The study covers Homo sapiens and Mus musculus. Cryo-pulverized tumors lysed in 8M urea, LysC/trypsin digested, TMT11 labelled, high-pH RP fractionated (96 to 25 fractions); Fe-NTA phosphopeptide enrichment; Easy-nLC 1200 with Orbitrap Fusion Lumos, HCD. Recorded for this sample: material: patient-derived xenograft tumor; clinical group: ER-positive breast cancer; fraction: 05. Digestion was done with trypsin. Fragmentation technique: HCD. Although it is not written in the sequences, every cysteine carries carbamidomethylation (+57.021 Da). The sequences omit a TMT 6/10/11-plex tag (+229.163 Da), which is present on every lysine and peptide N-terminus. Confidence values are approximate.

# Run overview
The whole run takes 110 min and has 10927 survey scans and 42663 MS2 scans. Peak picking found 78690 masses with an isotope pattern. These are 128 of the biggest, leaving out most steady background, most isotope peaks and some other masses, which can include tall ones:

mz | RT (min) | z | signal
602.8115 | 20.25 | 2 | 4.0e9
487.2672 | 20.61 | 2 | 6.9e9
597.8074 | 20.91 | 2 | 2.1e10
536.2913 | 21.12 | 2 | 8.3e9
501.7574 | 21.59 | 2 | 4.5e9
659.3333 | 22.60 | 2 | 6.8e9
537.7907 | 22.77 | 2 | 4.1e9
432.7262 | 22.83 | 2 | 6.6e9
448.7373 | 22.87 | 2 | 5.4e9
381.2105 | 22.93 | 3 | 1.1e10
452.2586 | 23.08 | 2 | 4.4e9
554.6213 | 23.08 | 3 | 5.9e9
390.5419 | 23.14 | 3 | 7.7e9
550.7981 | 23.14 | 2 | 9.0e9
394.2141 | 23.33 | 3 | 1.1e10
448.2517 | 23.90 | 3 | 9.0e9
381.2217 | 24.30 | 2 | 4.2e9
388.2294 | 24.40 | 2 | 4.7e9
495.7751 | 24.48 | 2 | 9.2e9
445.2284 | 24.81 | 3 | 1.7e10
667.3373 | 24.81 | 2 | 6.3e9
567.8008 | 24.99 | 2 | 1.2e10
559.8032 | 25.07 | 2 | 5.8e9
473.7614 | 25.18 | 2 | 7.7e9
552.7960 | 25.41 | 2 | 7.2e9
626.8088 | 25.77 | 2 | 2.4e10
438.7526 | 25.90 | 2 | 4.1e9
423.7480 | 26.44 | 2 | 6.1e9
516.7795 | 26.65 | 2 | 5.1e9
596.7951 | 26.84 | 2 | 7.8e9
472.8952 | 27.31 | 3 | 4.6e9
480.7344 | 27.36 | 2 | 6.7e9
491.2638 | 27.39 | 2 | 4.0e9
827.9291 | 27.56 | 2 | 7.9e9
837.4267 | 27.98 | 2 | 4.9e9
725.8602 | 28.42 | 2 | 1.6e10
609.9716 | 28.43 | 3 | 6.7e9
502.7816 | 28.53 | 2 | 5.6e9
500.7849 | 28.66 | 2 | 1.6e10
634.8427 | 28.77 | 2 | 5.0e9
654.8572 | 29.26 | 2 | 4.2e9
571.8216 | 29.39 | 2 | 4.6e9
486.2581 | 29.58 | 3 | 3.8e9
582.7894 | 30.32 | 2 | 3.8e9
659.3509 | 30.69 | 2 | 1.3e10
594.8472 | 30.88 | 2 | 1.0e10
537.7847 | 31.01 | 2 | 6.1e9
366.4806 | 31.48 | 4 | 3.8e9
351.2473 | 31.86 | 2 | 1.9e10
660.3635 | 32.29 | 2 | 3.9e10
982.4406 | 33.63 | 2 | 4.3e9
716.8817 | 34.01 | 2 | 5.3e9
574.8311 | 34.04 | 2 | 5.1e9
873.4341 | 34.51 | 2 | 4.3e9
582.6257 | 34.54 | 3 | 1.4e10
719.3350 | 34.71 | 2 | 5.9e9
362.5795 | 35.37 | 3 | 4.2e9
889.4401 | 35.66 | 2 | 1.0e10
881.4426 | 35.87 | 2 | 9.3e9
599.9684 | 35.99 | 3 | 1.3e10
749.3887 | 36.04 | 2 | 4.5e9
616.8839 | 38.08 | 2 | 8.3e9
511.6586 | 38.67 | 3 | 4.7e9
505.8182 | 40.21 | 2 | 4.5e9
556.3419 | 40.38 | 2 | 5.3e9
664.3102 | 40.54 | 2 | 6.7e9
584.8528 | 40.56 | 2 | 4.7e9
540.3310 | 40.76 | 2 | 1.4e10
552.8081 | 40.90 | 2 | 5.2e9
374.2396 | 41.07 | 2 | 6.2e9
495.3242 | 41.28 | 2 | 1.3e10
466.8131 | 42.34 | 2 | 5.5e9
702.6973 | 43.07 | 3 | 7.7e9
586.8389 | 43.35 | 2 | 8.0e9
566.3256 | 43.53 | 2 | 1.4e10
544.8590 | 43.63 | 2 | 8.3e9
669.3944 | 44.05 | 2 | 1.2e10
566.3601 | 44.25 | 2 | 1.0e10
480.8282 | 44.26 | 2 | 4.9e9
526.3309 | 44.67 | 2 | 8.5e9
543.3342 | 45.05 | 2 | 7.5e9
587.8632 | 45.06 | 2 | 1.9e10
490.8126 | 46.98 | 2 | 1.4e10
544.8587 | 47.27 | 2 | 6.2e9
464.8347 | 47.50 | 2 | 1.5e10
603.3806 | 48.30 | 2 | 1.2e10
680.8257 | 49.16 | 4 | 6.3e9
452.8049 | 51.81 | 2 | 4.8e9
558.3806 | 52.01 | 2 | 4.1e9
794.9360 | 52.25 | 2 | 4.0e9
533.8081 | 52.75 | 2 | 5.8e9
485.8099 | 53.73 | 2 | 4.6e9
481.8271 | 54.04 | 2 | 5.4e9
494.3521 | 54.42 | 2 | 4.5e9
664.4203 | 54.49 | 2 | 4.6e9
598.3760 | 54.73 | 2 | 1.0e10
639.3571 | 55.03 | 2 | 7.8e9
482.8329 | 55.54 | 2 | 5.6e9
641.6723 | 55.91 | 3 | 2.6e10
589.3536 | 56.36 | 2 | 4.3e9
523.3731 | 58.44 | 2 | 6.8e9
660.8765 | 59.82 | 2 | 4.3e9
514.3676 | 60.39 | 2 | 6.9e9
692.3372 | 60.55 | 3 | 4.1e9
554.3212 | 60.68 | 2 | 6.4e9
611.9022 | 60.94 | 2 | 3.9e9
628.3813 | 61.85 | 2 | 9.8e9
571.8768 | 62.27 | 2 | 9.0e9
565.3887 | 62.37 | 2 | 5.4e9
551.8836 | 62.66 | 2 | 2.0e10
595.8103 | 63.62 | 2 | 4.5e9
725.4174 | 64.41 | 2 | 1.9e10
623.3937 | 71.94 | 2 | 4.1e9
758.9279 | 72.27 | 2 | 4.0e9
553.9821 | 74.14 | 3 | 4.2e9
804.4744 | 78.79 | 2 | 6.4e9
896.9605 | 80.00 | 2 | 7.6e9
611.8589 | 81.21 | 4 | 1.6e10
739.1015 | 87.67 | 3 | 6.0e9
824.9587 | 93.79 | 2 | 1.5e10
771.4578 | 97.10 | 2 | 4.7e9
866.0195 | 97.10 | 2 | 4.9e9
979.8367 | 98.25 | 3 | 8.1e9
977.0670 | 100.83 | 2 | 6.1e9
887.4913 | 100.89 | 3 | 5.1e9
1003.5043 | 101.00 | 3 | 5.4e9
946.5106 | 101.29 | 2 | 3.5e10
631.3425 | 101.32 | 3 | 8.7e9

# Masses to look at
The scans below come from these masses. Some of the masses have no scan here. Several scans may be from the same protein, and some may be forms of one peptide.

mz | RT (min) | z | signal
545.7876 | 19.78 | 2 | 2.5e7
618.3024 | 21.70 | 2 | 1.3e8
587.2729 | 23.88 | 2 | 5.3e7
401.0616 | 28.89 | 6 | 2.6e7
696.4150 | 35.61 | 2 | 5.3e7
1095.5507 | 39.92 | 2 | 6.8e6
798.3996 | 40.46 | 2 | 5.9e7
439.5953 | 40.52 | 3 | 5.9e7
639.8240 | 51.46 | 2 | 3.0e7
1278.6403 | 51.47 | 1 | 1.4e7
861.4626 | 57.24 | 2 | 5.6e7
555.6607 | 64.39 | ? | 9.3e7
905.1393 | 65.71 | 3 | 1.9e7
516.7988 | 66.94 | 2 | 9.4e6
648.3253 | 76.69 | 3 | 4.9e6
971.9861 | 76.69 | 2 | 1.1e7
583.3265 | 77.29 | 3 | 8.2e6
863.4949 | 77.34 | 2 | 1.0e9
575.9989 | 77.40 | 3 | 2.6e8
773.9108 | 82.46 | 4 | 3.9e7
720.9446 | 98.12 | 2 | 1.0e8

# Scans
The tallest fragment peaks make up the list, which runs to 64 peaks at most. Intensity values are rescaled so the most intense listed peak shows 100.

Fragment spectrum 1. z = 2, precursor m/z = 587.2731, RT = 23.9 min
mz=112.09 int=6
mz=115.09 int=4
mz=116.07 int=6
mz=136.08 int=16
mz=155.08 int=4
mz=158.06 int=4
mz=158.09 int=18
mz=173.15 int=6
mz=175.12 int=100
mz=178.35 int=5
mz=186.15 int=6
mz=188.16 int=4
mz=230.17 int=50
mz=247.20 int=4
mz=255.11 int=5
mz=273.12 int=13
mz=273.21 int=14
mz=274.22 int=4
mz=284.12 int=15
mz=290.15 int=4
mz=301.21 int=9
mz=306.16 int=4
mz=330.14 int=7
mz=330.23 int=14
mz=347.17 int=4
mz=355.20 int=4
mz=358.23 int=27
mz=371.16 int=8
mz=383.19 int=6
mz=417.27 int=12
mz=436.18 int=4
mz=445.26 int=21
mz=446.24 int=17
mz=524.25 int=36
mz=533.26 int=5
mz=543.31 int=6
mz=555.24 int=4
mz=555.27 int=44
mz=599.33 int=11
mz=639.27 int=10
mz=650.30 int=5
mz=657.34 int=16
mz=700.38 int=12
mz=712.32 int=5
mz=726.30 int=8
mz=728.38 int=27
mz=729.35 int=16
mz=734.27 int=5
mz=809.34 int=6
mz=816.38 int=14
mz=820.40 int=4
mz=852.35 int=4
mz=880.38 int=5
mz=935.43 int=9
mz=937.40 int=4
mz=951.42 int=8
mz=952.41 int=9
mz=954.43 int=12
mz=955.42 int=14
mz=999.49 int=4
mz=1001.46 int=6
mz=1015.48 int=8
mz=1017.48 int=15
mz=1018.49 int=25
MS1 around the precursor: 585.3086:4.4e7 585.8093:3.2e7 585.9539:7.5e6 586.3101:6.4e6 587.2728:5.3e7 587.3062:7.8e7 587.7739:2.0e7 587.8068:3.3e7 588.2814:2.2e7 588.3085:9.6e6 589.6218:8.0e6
Best match: AM(+15.99)SDAYDR
Confidence: 0.98
Annotation:
112.09: R-NH3 immonium
136.08: Y immonium
158.09: y1-NH3
175.12: y1
230.17: cleaved tag
273.12: y2-NH3
273.21: a1
290.15: y2
301.21: b1
436.18: y3-NH3
524.25: y4
555.27: precursor-CH4SO 2+
639.27: y5
650.30: b4
657.34: b5-CH4SO
726.30: y6
809.34: y7-CH4SO
820.40: b6-CH4SO
935.43: b7-CH4SO

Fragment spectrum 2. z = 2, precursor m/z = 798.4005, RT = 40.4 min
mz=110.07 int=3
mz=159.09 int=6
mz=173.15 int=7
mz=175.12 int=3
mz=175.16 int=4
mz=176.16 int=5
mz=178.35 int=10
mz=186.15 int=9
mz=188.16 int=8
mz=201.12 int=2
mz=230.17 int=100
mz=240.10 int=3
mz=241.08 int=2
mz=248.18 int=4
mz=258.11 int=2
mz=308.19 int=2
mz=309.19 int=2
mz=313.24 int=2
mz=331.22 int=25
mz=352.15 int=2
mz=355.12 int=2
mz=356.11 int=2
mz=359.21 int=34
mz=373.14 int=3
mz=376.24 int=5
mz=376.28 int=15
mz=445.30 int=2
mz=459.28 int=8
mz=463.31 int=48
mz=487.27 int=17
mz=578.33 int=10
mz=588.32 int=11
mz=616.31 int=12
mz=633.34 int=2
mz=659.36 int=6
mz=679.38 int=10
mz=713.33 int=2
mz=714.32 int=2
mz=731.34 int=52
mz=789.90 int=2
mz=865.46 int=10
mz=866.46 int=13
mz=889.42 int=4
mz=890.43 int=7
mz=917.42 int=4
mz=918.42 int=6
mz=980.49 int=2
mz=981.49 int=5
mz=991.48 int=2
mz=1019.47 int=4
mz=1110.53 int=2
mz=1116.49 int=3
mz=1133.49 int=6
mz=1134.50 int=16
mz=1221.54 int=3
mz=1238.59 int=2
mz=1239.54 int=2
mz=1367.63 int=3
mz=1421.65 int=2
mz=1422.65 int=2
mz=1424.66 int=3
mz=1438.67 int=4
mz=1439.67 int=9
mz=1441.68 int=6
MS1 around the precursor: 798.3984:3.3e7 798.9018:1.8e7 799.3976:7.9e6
Best match: EQEDWTDSK
Confidence: 0.99
Annotation:
159.09: W immonium
230.17: cleaved tag
240.10: int QE-H2O
258.11: int QE
331.22: a1
355.12: int QED-H2O
359.21: b1
373.14: int QED
376.28: y1
445.30: y2-H2O
459.28: a2
463.31: y2
487.27: b2
578.33: y3
588.32: a3
616.31: b3
679.38: y4
713.33: b4-H2O
731.34: b4
865.46: y5
889.42: a5
917.42: b5
980.49: y6
1133.49: b7

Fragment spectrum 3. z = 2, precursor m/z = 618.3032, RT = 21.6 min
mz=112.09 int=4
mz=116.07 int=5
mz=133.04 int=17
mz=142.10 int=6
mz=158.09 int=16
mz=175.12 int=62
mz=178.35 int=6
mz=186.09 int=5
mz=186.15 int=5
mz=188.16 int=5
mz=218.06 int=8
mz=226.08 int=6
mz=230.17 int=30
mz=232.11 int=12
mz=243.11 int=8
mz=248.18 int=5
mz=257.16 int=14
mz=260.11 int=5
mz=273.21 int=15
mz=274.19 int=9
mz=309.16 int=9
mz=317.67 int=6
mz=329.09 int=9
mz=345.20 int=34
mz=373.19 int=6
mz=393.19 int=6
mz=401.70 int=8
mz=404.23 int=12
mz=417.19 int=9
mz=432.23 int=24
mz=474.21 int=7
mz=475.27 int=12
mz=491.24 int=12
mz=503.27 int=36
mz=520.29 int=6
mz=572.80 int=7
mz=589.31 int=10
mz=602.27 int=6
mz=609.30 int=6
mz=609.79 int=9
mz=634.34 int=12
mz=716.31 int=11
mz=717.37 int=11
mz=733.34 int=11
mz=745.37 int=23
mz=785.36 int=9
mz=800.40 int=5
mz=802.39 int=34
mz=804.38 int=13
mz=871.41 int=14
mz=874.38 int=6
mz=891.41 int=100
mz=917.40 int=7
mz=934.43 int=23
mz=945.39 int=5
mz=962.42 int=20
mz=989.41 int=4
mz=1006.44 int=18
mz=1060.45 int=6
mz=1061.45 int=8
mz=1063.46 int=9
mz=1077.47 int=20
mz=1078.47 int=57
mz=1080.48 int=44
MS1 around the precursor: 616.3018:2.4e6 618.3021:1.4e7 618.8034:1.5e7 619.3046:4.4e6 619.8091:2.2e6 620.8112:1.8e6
Best match: DSANQGCVR
Confidence: 0.99
Annotation:
112.09: R-NH3 immonium
133.04: C(cam) immonium
158.09: y1-NH3
175.12: y1
186.09: int AN
218.06: int GC
230.17: cleaved tag
232.11: int CV-CO
243.11: int NQ
257.16: y2-NH3
260.11: int CV
274.19: y2
345.20: b1
404.23: a2
417.19: y3-NH3
432.23: b2
474.21: y4-NH3
475.27: a3
491.24: y4
503.27: b3
602.27: y5-NH3
609.30: precursor-H2O 2+
609.79: precursor-NH3 2+
716.31: y6-NH3
717.37: a5
733.34: y6
745.37: b5
785.36: b6-NH3
802.39: b6
804.38: y7
874.38: y8-NH3
891.41: y8
934.43: a7
945.39: b7-NH3
962.42: b7

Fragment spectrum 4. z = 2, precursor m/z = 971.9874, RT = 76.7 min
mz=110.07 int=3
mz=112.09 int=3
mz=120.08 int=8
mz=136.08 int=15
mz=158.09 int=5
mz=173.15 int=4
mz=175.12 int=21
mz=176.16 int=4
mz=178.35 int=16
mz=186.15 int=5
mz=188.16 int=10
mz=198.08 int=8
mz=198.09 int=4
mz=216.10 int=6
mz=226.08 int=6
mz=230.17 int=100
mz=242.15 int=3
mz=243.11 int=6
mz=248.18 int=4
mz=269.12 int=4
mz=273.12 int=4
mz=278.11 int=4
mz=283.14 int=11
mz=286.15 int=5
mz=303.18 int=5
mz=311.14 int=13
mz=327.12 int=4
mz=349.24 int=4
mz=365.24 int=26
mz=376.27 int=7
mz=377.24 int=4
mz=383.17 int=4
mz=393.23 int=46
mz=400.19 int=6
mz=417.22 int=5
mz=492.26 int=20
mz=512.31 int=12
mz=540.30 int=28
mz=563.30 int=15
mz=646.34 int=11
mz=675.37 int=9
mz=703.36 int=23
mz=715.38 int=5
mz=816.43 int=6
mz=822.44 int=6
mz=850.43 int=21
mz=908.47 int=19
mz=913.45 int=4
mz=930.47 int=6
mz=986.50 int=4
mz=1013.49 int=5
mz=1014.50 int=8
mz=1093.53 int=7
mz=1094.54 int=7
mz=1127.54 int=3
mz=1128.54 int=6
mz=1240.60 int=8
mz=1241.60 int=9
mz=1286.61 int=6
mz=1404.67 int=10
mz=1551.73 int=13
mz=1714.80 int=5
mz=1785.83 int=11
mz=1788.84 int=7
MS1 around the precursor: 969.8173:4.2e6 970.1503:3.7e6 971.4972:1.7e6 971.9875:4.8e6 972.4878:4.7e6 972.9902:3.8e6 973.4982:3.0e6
Best match: YFYFYNTGLQNQR
Confidence: 0.99
Annotation:
112.09: R-NH3 immonium
120.08: F immonium
136.08: Y immonium
158.09: y1-NH3
175.12: y1
198.09: int NT-H2O
216.10: int NT
230.17: cleaved tag
242.15: int LQ
243.11: int QN
273.12: int NTG
278.11: int YN
283.14: int FY-CO
286.15: y2-NH3
303.18: y2
311.14: int FY
365.24: a1
393.23: b1
400.19: y3-NH3
417.22: y3
512.31: a2
540.30: b2
675.37: a3
703.36: b3
715.38: y6
816.43: y7
822.44: a4
850.43: b4
913.45: y8-NH3
930.47: y8
1013.49: b5
1093.53: y9
1094.54: y9 isotope
1127.54: b6
1240.60: y10
1241.60: y10 isotope

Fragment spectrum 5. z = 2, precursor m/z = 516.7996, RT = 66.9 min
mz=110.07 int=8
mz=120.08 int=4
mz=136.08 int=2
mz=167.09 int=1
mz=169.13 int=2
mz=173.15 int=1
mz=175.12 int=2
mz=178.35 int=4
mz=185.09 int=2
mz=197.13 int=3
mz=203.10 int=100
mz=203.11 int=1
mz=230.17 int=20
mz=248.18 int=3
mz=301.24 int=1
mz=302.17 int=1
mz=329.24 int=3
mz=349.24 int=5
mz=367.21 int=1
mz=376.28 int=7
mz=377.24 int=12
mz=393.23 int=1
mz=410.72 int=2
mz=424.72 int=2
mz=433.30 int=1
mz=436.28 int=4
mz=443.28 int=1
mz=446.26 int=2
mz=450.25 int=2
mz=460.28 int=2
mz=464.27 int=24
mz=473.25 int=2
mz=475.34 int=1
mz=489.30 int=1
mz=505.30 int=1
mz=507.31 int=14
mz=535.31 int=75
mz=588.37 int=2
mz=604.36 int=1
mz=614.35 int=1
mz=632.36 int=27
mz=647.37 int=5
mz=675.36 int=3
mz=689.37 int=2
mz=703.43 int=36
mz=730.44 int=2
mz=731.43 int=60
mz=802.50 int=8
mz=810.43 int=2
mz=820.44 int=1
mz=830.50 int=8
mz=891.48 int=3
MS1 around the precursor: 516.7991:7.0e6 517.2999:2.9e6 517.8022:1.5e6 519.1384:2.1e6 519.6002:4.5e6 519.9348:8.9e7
Best match: FSAPVVPS
Confidence: 0.99
Annotation:
120.08: F immonium
169.13: int PV-CO
185.09: y2-H2O
197.13: int PV
203.10: y2
230.17: cleaved tag
302.17: y3
349.24: a1
377.24: b1
436.28: a2
446.26: b2-H2O
464.27: b2
507.31: a3
535.31: b3
604.36: a4
614.35: b4-H2O
632.36: b4
703.43: a5
731.43: b5
802.50: a6
830.50: b6

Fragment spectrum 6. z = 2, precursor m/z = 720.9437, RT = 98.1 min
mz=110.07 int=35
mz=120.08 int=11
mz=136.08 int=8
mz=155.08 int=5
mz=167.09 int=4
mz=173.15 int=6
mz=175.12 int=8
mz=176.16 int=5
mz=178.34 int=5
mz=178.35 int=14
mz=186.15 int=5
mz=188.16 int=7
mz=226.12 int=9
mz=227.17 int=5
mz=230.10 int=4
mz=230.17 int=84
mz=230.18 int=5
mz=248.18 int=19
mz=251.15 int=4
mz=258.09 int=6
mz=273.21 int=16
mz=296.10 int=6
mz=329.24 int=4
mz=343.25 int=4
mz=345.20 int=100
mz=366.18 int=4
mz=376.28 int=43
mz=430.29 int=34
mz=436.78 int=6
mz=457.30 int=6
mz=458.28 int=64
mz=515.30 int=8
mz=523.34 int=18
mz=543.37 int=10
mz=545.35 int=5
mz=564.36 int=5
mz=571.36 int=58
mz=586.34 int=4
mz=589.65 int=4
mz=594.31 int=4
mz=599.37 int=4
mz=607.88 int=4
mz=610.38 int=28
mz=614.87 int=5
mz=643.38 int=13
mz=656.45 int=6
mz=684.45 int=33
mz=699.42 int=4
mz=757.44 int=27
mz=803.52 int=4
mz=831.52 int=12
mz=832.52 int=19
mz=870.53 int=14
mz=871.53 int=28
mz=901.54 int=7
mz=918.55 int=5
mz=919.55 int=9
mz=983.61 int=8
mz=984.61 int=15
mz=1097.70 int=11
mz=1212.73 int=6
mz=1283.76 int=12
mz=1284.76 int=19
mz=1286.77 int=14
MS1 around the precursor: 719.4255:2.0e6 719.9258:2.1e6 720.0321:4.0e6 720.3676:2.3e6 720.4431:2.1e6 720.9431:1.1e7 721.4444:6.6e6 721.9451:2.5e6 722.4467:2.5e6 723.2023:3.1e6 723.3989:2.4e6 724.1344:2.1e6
Best match: DIILFSFK
Confidence: 0.99
Annotation:
120.08: F immonium
227.17: int II
230.17: cleaved tag
345.20: b1
376.28: y1
430.29: a2
458.28: b2
523.34: y2
543.37: a3
571.36: b3
610.38: y3
656.45: a4
684.45: b4
757.44: y4
803.52: a5
831.52: b5
870.53: y5
918.55: b6
983.61: y6

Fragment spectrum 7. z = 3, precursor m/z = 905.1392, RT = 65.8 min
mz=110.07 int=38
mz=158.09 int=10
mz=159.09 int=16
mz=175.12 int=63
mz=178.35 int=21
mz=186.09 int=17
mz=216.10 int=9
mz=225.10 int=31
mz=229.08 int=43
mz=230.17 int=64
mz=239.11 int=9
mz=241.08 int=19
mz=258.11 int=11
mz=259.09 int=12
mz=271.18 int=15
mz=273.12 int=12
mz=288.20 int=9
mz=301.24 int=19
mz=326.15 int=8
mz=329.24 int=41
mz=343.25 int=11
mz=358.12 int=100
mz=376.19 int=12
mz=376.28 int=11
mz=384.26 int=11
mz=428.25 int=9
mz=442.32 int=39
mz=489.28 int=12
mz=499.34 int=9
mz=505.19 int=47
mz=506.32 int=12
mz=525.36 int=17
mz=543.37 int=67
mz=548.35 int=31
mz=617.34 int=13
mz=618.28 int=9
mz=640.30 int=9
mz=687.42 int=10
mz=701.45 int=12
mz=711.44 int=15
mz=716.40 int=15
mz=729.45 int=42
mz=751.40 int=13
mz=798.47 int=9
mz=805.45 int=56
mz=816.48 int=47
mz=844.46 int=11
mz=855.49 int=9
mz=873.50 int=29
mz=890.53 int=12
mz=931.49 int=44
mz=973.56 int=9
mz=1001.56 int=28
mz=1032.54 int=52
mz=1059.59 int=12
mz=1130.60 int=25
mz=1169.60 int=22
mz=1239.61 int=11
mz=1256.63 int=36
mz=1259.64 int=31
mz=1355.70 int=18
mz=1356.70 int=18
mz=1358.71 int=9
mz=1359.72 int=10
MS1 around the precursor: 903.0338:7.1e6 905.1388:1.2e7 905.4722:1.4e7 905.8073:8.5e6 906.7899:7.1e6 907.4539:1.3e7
Best match: VLTWSGQEEVVSHTSQVQLSNR
Confidence: 0.99
Annotation:
110.07: H immonium
158.09: y1-NH3
159.09: W immonium
175.12: y1
186.09: int GQ
216.10: int SQ
225.10: int SH
230.17: cleaved tag
239.11: int HT
241.08: int EE-H2O
258.11: int QE
259.09: int EE
273.12: int SGQ
301.24: a1
326.15: int SHT
329.24: b1
376.19: y3
428.25: int VQLS
442.32: b2
489.28: y4
525.36: b3-H2O
543.37: b3
617.34: y5
701.45: a4
711.44: b4-H2O
716.40: y6
729.45: b4
798.47: b5-H2O
816.48: b5
844.46: y7
855.49: b6-H2O
873.50: b6
931.49: y8
973.56: a7
1001.56: b7
1032.54: y9
1130.60: b8
1169.60: y10
1239.61: y11-NH3
1256.63: y11
1259.64: b9
1355.70: y12
1356.70: y12 isotope
1358.71: b10
1359.72: b10 isotope

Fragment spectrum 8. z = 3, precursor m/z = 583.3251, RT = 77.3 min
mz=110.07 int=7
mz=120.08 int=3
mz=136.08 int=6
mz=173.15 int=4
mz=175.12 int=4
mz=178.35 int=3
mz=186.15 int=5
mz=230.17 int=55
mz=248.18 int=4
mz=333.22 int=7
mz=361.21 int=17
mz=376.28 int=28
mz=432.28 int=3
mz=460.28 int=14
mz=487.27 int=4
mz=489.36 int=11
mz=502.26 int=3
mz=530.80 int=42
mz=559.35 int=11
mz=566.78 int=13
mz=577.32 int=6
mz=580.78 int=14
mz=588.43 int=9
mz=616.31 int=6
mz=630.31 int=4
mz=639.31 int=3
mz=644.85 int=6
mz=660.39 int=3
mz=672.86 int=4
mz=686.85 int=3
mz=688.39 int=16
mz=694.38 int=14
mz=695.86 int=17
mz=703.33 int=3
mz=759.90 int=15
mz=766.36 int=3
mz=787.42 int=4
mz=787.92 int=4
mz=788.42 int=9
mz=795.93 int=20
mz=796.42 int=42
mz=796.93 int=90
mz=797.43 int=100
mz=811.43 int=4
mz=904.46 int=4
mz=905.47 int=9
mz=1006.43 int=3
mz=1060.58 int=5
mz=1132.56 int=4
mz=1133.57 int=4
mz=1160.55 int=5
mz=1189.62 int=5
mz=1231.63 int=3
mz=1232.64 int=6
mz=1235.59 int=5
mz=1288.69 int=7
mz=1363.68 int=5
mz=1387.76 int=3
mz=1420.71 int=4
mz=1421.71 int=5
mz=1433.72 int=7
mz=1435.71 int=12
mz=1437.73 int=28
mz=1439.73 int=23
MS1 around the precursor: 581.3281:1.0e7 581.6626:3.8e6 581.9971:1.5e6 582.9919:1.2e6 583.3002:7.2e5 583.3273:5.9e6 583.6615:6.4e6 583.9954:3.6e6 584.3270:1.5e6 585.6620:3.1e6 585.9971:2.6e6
Best match: MVVESAYEVIK with a sodium ion in place of a proton (+21.982 Da) (unlocalised)
Confidence: 0.90
Annotation:
136.08: Y immonium
230.17: cleaved tag
333.22: a1
361.21: b1
376.28: y1
432.28: a2
460.28: b2
487.27: y6 2+
489.36: y2
530.80: y7 2+
559.35: b3
577.32: precursor-H2O 3+
588.43: y3
644.85: y9 2+
660.39: a4
688.39: b4
694.38: y10 2+
1060.58: y7
1132.56: a8
1160.55: b8
1189.62: y8
1288.69: y9
1387.76: y10

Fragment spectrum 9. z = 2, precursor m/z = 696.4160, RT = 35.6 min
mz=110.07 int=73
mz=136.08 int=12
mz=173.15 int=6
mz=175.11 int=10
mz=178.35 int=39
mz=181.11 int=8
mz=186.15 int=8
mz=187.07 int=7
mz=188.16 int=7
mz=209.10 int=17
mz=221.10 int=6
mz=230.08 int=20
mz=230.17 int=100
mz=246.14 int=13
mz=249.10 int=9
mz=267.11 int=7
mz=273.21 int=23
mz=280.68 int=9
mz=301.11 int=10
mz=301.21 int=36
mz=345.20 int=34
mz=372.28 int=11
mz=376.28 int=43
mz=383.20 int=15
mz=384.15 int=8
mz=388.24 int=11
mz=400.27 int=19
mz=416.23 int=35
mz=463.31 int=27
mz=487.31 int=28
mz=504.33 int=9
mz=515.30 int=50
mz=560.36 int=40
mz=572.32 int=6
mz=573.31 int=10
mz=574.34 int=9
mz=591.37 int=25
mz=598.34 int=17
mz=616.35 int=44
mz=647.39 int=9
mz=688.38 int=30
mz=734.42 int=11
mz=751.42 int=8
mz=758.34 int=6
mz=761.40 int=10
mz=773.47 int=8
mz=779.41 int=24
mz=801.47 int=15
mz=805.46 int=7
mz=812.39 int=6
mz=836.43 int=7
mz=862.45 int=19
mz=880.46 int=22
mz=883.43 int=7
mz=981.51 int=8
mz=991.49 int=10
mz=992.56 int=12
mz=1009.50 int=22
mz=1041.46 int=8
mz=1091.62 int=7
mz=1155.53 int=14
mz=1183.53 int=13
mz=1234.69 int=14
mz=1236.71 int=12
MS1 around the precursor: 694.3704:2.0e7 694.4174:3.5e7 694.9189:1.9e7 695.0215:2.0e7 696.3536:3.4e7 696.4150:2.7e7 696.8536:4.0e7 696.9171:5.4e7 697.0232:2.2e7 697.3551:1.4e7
Best match: AVSSNISQK
Confidence: 0.99
Annotation:
230.17: cleaved tag
273.21: a1
301.21: b1
372.28: a2
376.28: y1
400.27: b2
487.31: b3
504.33: y2
574.34: b4
591.37: y3
688.38: b5
773.47: a6
801.47: b6
992.56: y7
1091.62: y8

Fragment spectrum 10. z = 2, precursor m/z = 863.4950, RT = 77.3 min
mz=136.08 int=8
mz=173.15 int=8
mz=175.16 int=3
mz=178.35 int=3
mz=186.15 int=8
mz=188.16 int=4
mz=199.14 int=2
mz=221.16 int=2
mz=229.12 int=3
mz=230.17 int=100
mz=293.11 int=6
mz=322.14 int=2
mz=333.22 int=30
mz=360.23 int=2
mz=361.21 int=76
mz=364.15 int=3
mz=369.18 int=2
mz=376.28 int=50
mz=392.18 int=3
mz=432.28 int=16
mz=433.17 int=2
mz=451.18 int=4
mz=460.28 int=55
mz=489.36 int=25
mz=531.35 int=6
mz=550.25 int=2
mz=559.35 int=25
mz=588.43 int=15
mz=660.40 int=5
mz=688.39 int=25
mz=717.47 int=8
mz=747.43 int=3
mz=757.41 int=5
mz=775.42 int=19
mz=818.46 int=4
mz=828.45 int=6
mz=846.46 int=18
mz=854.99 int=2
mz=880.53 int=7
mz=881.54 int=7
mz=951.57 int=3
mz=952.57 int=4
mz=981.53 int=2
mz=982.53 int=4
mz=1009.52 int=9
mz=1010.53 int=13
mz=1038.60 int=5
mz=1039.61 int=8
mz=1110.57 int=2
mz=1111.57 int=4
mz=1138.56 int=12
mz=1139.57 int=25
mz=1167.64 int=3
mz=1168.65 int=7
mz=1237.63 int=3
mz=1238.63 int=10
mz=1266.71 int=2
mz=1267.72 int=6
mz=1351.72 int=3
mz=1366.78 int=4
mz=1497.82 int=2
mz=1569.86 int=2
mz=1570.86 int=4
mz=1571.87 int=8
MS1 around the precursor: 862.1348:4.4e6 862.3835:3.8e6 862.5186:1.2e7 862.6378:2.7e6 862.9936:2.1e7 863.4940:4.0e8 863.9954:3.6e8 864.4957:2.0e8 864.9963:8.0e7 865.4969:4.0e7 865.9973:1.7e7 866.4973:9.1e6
Relative to scan 8, this peptide measures about 21.98 Da lighter. Recurring here: scan 8's b1, b2, b3, b4, y1, y2 and y3. Moved by the same mass: scan 8's b8 to 1138.56, y7 to 1038.60, y8 to 1167.64, y9 to 1266.71.
Best match: MVVESAYEVIK
Confidence: 0.99
Annotation:
136.08: Y immonium
199.14: int VV
229.12: int VE
230.17: cleaved tag
293.11: int YE
322.14: int SAY
333.22: a1
361.21: b1
364.15: int AYE
376.28: y1
392.18: int YEV
432.28: a2
451.18: int ESAY
460.28: b2
489.36: y2
531.35: a3
559.35: b3
588.43: y3
660.40: a4
688.39: b4
717.47: y4
747.43: a5
757.41: b5-H2O
775.42: b5
818.46: a6
828.45: b6-H2O
846.46: b6
880.53: y5
881.54: y5 isotope
951.57: y6
981.53: a7
1009.52: b7
1038.60: y7
1110.57: a8
1138.56: b8
1167.64: y8
1237.63: b9
1266.71: y9

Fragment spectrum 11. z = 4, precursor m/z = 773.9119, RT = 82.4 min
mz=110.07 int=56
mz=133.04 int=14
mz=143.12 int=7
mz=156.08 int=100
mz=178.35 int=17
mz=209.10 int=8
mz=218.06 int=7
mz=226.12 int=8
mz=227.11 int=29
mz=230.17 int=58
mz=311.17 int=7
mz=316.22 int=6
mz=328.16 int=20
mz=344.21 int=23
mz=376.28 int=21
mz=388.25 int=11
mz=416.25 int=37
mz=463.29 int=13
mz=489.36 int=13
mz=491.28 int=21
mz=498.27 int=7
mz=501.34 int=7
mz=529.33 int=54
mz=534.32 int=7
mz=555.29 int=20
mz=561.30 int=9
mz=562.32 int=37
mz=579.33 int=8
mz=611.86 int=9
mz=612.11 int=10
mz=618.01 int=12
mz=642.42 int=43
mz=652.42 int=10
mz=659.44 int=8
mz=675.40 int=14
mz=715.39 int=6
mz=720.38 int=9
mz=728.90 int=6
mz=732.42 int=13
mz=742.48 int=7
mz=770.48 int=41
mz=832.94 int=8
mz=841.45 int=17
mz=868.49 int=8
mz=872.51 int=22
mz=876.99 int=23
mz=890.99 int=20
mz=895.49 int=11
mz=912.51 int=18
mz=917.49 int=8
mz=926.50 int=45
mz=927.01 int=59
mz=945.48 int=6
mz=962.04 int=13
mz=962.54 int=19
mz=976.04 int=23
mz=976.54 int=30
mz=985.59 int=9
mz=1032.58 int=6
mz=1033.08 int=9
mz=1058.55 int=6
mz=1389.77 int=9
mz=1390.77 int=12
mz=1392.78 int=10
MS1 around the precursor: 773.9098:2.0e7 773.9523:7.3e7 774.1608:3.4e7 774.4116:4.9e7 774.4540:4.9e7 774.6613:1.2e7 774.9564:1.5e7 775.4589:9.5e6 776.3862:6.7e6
Best match: WLLQHTEYRPQVAVICGSGLGGLTAH
Confidence: 0.99
Annotation:
110.07: H immonium
133.04: C(cam) immonium
156.08: y1
209.10: y2-H2O
218.06: int CG
226.12: int PQ
227.11: y2
230.17: cleaved tag
328.16: y3
388.25: a1
416.25: b1
498.27: y5
501.34: a2
529.33: b2
555.29: y6
561.30: b11 3+
618.01: b13 3+
642.42: b3
720.38: b9-NH3 2+
728.90: b9 2+
742.48: a4
770.48: b4
832.94: b11-NH3 2+
841.45: b11 2+
890.99: b12 2+
926.50: b13 2+
927.01: b13 2+ isotope
976.04: b14 2+
976.54: b14 2+ isotope
1032.58: b15 2+
1033.08: b15 2+ isotope

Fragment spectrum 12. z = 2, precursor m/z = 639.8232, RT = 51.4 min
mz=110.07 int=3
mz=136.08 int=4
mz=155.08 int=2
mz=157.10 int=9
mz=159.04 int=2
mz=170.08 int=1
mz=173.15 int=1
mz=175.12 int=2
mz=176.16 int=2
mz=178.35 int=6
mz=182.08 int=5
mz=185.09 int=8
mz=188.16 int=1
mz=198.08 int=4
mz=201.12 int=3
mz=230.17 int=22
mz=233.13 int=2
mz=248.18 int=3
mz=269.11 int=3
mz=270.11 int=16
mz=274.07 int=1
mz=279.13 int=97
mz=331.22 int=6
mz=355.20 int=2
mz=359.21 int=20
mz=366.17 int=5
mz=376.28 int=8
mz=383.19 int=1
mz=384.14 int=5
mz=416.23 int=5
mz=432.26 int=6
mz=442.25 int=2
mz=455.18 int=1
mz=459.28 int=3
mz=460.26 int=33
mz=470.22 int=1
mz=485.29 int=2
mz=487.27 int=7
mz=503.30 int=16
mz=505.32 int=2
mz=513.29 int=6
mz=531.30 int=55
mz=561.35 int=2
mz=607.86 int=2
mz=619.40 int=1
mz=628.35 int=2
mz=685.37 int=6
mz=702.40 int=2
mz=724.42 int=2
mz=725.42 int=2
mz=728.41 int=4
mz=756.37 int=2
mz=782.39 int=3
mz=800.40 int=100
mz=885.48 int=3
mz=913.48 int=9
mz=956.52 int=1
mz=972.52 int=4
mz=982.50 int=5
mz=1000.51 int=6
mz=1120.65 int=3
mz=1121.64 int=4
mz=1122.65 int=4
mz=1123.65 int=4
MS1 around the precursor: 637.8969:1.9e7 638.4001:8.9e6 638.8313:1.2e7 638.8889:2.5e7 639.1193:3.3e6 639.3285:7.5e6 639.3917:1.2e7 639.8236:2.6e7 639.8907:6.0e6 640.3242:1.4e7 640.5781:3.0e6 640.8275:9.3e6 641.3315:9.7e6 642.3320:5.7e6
Best match: ETAPGDISPY
Confidence: 0.99
Annotation:
136.08: Y immonium
155.08: int PG
157.10: int SP-CO
182.08: y1
185.09: int SP
201.12: int IS
230.17: cleaved tag
270.11: int PGD
279.13: y2
331.22: a1
359.21: b1
366.17: y3
383.19: int PGDI
432.26: a2
442.25: b2-H2O
460.26: b2
470.22: int PGDIS
503.30: a3
513.29: b3-H2O
531.30: b3
628.35: b4
685.37: b5
782.39: b6-H2O
800.40: b6
885.48: a7
913.48: b7
972.52: a8
982.50: b8-H2O
1000.51: b8

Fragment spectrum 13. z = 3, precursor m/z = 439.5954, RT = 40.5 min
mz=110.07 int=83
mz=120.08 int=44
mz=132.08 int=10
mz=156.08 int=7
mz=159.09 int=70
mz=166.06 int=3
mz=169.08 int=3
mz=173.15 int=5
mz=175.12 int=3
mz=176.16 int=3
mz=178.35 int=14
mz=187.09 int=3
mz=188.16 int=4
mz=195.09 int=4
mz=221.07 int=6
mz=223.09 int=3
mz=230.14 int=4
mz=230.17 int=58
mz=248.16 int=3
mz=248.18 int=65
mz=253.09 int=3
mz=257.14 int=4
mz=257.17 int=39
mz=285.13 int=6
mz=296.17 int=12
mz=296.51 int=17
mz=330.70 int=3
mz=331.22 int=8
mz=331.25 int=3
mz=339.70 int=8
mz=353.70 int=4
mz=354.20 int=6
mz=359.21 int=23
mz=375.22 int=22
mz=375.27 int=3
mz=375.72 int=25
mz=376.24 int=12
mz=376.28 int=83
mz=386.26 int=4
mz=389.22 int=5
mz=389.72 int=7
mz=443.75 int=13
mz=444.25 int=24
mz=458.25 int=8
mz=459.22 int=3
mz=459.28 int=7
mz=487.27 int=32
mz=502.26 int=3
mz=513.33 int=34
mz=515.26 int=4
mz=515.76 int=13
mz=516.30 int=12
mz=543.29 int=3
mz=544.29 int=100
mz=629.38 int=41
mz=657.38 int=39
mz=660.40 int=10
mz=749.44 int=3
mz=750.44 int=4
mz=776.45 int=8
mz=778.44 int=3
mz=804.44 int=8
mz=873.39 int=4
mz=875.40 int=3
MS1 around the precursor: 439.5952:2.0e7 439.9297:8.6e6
Best match: EQGLFHK
Confidence: 0.99
Annotation:
110.07: H immonium
120.08: F immonium
230.17: cleaved tag
257.14: int FH-CO
257.17: y2 2+
285.13: int FH
330.70: y3 2+
331.22: a1
359.21: b1
376.28: y1
459.28: a2
487.27: b2
513.33: y2
516.30: a3
544.29: b3
629.38: a4
657.38: b4
660.40: y3
776.45: a5
804.44: b5

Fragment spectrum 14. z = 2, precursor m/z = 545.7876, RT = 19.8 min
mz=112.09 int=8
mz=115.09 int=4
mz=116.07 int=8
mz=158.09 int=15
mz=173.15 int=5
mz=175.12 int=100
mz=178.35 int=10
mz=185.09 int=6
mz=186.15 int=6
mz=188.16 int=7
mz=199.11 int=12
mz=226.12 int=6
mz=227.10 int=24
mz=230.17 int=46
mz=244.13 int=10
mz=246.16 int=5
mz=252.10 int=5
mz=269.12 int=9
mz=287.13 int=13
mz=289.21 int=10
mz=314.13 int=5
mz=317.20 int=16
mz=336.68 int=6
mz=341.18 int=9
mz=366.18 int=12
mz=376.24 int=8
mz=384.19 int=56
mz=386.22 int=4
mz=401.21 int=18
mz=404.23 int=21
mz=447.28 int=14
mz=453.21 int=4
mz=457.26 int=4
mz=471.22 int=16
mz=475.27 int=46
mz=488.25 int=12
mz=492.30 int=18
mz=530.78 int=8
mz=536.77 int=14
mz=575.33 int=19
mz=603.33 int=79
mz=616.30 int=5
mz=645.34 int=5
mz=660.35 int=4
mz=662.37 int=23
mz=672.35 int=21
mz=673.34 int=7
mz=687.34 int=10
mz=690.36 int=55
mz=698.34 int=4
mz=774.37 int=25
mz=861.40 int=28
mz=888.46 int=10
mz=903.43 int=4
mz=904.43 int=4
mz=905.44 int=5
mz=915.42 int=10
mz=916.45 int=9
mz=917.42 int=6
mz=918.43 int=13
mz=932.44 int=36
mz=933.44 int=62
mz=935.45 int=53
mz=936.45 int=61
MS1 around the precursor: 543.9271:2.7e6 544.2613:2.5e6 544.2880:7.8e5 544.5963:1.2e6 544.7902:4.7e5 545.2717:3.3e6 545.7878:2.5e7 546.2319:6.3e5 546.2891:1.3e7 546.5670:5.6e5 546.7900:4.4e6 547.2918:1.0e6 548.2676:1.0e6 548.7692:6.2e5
Best match: SSAQSPER
Confidence: 0.99
Annotation:
112.09: R-NH3 immonium
158.09: y1-NH3
175.12: y1
185.09: int SP
199.11: int PE-CO
227.10: int PE
230.17: cleaved tag
287.13: y2-NH3
289.21: a1
314.13: int SPE
317.20: b1
376.24: a2
384.19: y3-NH3
386.22: b2-H2O
401.21: y3
404.23: b2
447.28: a3
457.26: b3-H2O
471.22: y4-NH3
475.27: b3
488.25: y4
575.33: a4
603.33: b4
616.30: y5
662.37: a5
672.35: b5-H2O
673.34: b5-NH3
687.34: y6
690.36: b5
774.37: y7
888.46: a7
916.45: b7

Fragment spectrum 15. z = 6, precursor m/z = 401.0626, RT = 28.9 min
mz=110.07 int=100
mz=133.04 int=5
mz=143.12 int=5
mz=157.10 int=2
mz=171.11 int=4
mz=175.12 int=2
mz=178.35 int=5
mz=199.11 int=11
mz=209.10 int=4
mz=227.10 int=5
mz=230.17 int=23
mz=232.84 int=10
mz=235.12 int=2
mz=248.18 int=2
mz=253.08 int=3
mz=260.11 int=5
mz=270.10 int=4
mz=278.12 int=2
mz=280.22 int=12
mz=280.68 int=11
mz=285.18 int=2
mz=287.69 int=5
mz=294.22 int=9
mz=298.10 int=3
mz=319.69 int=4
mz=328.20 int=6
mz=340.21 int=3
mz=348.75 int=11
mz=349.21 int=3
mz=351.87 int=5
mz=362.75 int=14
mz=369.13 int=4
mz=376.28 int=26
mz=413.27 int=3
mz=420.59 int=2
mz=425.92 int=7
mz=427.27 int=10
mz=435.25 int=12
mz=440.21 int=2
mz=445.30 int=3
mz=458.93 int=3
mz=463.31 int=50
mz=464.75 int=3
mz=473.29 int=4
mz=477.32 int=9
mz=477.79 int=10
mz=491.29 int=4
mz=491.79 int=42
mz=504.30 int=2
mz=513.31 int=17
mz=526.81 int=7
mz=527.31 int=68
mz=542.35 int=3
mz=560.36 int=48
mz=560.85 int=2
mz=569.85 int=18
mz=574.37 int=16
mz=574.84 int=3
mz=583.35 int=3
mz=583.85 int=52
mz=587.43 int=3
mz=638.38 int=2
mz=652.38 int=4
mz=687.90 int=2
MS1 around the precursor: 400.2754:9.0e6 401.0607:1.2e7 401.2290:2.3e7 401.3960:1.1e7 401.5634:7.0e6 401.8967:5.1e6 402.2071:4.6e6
Best match: KHEEAIHAVACHPSK
Confidence: 0.99
Annotation:
110.07: H immonium
133.04: C(cam) immonium
143.12: int AV-CO
171.11: int AV
209.10: int HA
230.17: cleaved tag
235.12: int HP
270.10: int CH-CO
280.68: y3 2+
285.18: b3 3+
294.22: b1 2+
298.10: int CH
328.20: b4 3+
340.21: y4-H2O 2+
349.21: y4 2+
351.87: b5 3+
362.75: b2 2+
369.13: int ACH
376.28: y1
427.27: b3 2+
435.25: b7 3+
445.30: y2-H2O
458.93: b8 3+
463.31: y2
464.75: y6 2+
491.79: b4 2+
527.31: b5 2+
542.35: y3-H2O
560.36: y3
574.84: b6-H2O 2+
583.85: b6 2+
587.43: b1
652.38: b7 2+
687.90: b8 2+

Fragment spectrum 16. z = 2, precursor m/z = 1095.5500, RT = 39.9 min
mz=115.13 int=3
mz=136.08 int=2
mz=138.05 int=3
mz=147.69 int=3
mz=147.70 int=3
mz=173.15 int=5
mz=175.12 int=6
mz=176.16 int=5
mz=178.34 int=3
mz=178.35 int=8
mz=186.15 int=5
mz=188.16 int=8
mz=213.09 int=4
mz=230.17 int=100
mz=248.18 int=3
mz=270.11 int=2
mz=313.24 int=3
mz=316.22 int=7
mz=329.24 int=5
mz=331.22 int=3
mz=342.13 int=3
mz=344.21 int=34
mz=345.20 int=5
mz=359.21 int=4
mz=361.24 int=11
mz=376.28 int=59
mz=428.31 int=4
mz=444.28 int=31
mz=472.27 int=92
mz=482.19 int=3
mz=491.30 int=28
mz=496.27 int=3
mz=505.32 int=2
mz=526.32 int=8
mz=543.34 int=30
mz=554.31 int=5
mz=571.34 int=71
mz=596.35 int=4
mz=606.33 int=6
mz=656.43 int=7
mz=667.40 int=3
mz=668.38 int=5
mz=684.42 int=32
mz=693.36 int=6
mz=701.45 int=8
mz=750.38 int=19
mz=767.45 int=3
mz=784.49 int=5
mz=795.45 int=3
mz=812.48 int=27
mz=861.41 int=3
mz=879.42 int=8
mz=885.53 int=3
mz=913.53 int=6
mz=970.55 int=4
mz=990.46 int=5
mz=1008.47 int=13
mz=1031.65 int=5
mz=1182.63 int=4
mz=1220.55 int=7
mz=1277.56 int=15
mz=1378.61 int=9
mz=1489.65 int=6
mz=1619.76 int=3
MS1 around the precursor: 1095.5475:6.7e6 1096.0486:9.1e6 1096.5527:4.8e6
Best match: NQVIQTGPDEEGSDDK
Confidence: 0.99
Annotation:
213.09: int PD
230.17: cleaved tag
270.11: int GPD
316.22: a1
342.13: int PDE
344.21: b1
376.28: y1
444.28: a2
472.27: b2
491.30: y2
543.34: a3
554.31: b3-NH3
571.34: b3
606.33: y3
656.43: a4
667.40: b4-NH3
684.42: b4
693.36: y4
750.38: y5
784.49: a5
795.45: b5-NH3
812.48: b5
861.41: y6-H2O
879.42: y6
885.53: a6
913.53: b6
970.55: b7
990.46: y7-H2O
1008.47: y7
1182.63: b9
1220.55: y9
1277.56: y10
1378.61: y11
1489.65: y12-NH3
1619.76: y13

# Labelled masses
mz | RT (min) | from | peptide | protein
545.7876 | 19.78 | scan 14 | SSAQSPER | VPS13C
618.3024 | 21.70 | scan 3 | DSANQGCVR | VPS13C
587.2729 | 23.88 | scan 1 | AM(+15.99)SDAYDR | Pnp
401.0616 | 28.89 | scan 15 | KHEEAIHAVACHPSK | STRN4
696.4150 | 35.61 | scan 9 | AVSSNISQK | VPS13C
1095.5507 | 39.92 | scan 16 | NQVIQTGPDEEGSDDK | IPO7
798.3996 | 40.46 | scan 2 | EQEDWTDSK | VPS13C
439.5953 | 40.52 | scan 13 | EQGLFHK | VPS13C
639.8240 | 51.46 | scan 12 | ETAPGDISPY | IPO7
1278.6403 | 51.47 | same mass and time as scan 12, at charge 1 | ETAPGDISPY | IPO7
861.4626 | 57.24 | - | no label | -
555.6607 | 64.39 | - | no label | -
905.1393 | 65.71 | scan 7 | VLTWSGQEEVVSHTSQVQLSNR | UEVLD
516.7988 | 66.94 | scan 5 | FSAPVVPS | IPO7
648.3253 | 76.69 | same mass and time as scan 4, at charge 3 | YFYFYNTGLQNQR | PREP
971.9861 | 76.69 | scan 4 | YFYFYNTGLQNQR | PREP
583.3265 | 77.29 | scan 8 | MVVESAYEVIK and a sodium ion in place of a proton (+21.982 Da), position not fixed by the fragments | LDHB
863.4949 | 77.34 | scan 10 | MVVESAYEVIK | LDHB
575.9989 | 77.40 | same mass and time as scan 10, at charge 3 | MVVESAYEVIK | LDHB
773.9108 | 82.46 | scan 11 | WLLQHTEYRPQVAVICGSGLGGLTAH | Pnp
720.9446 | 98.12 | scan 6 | DIILFSFK | VPS13C

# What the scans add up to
- Scans 1 and 11: 2 peptides of Purine nucleoside phosphorylase (Pnp, P23492, Mus musculus). These scans cover residues 16-41 and 161-168 of its 289 residues.
- Scans 2, 3, 6, 9, 13 and 14: 6 peptides of Intermembrane lipid transfer protein VPS13C (VPS13C, Q709C8). These scans cover residues 838-845, 1586-1594, 1919-1927, 2799-2806, 3693-3699 and 3701-3709 of its 3753 residues.
- Scans 5, 12 and 16: 3 peptides of Importin-7 (IPO7, O95373). These scans cover residues 72-81, 589-604 and 1019-1026 of its 1038 residues.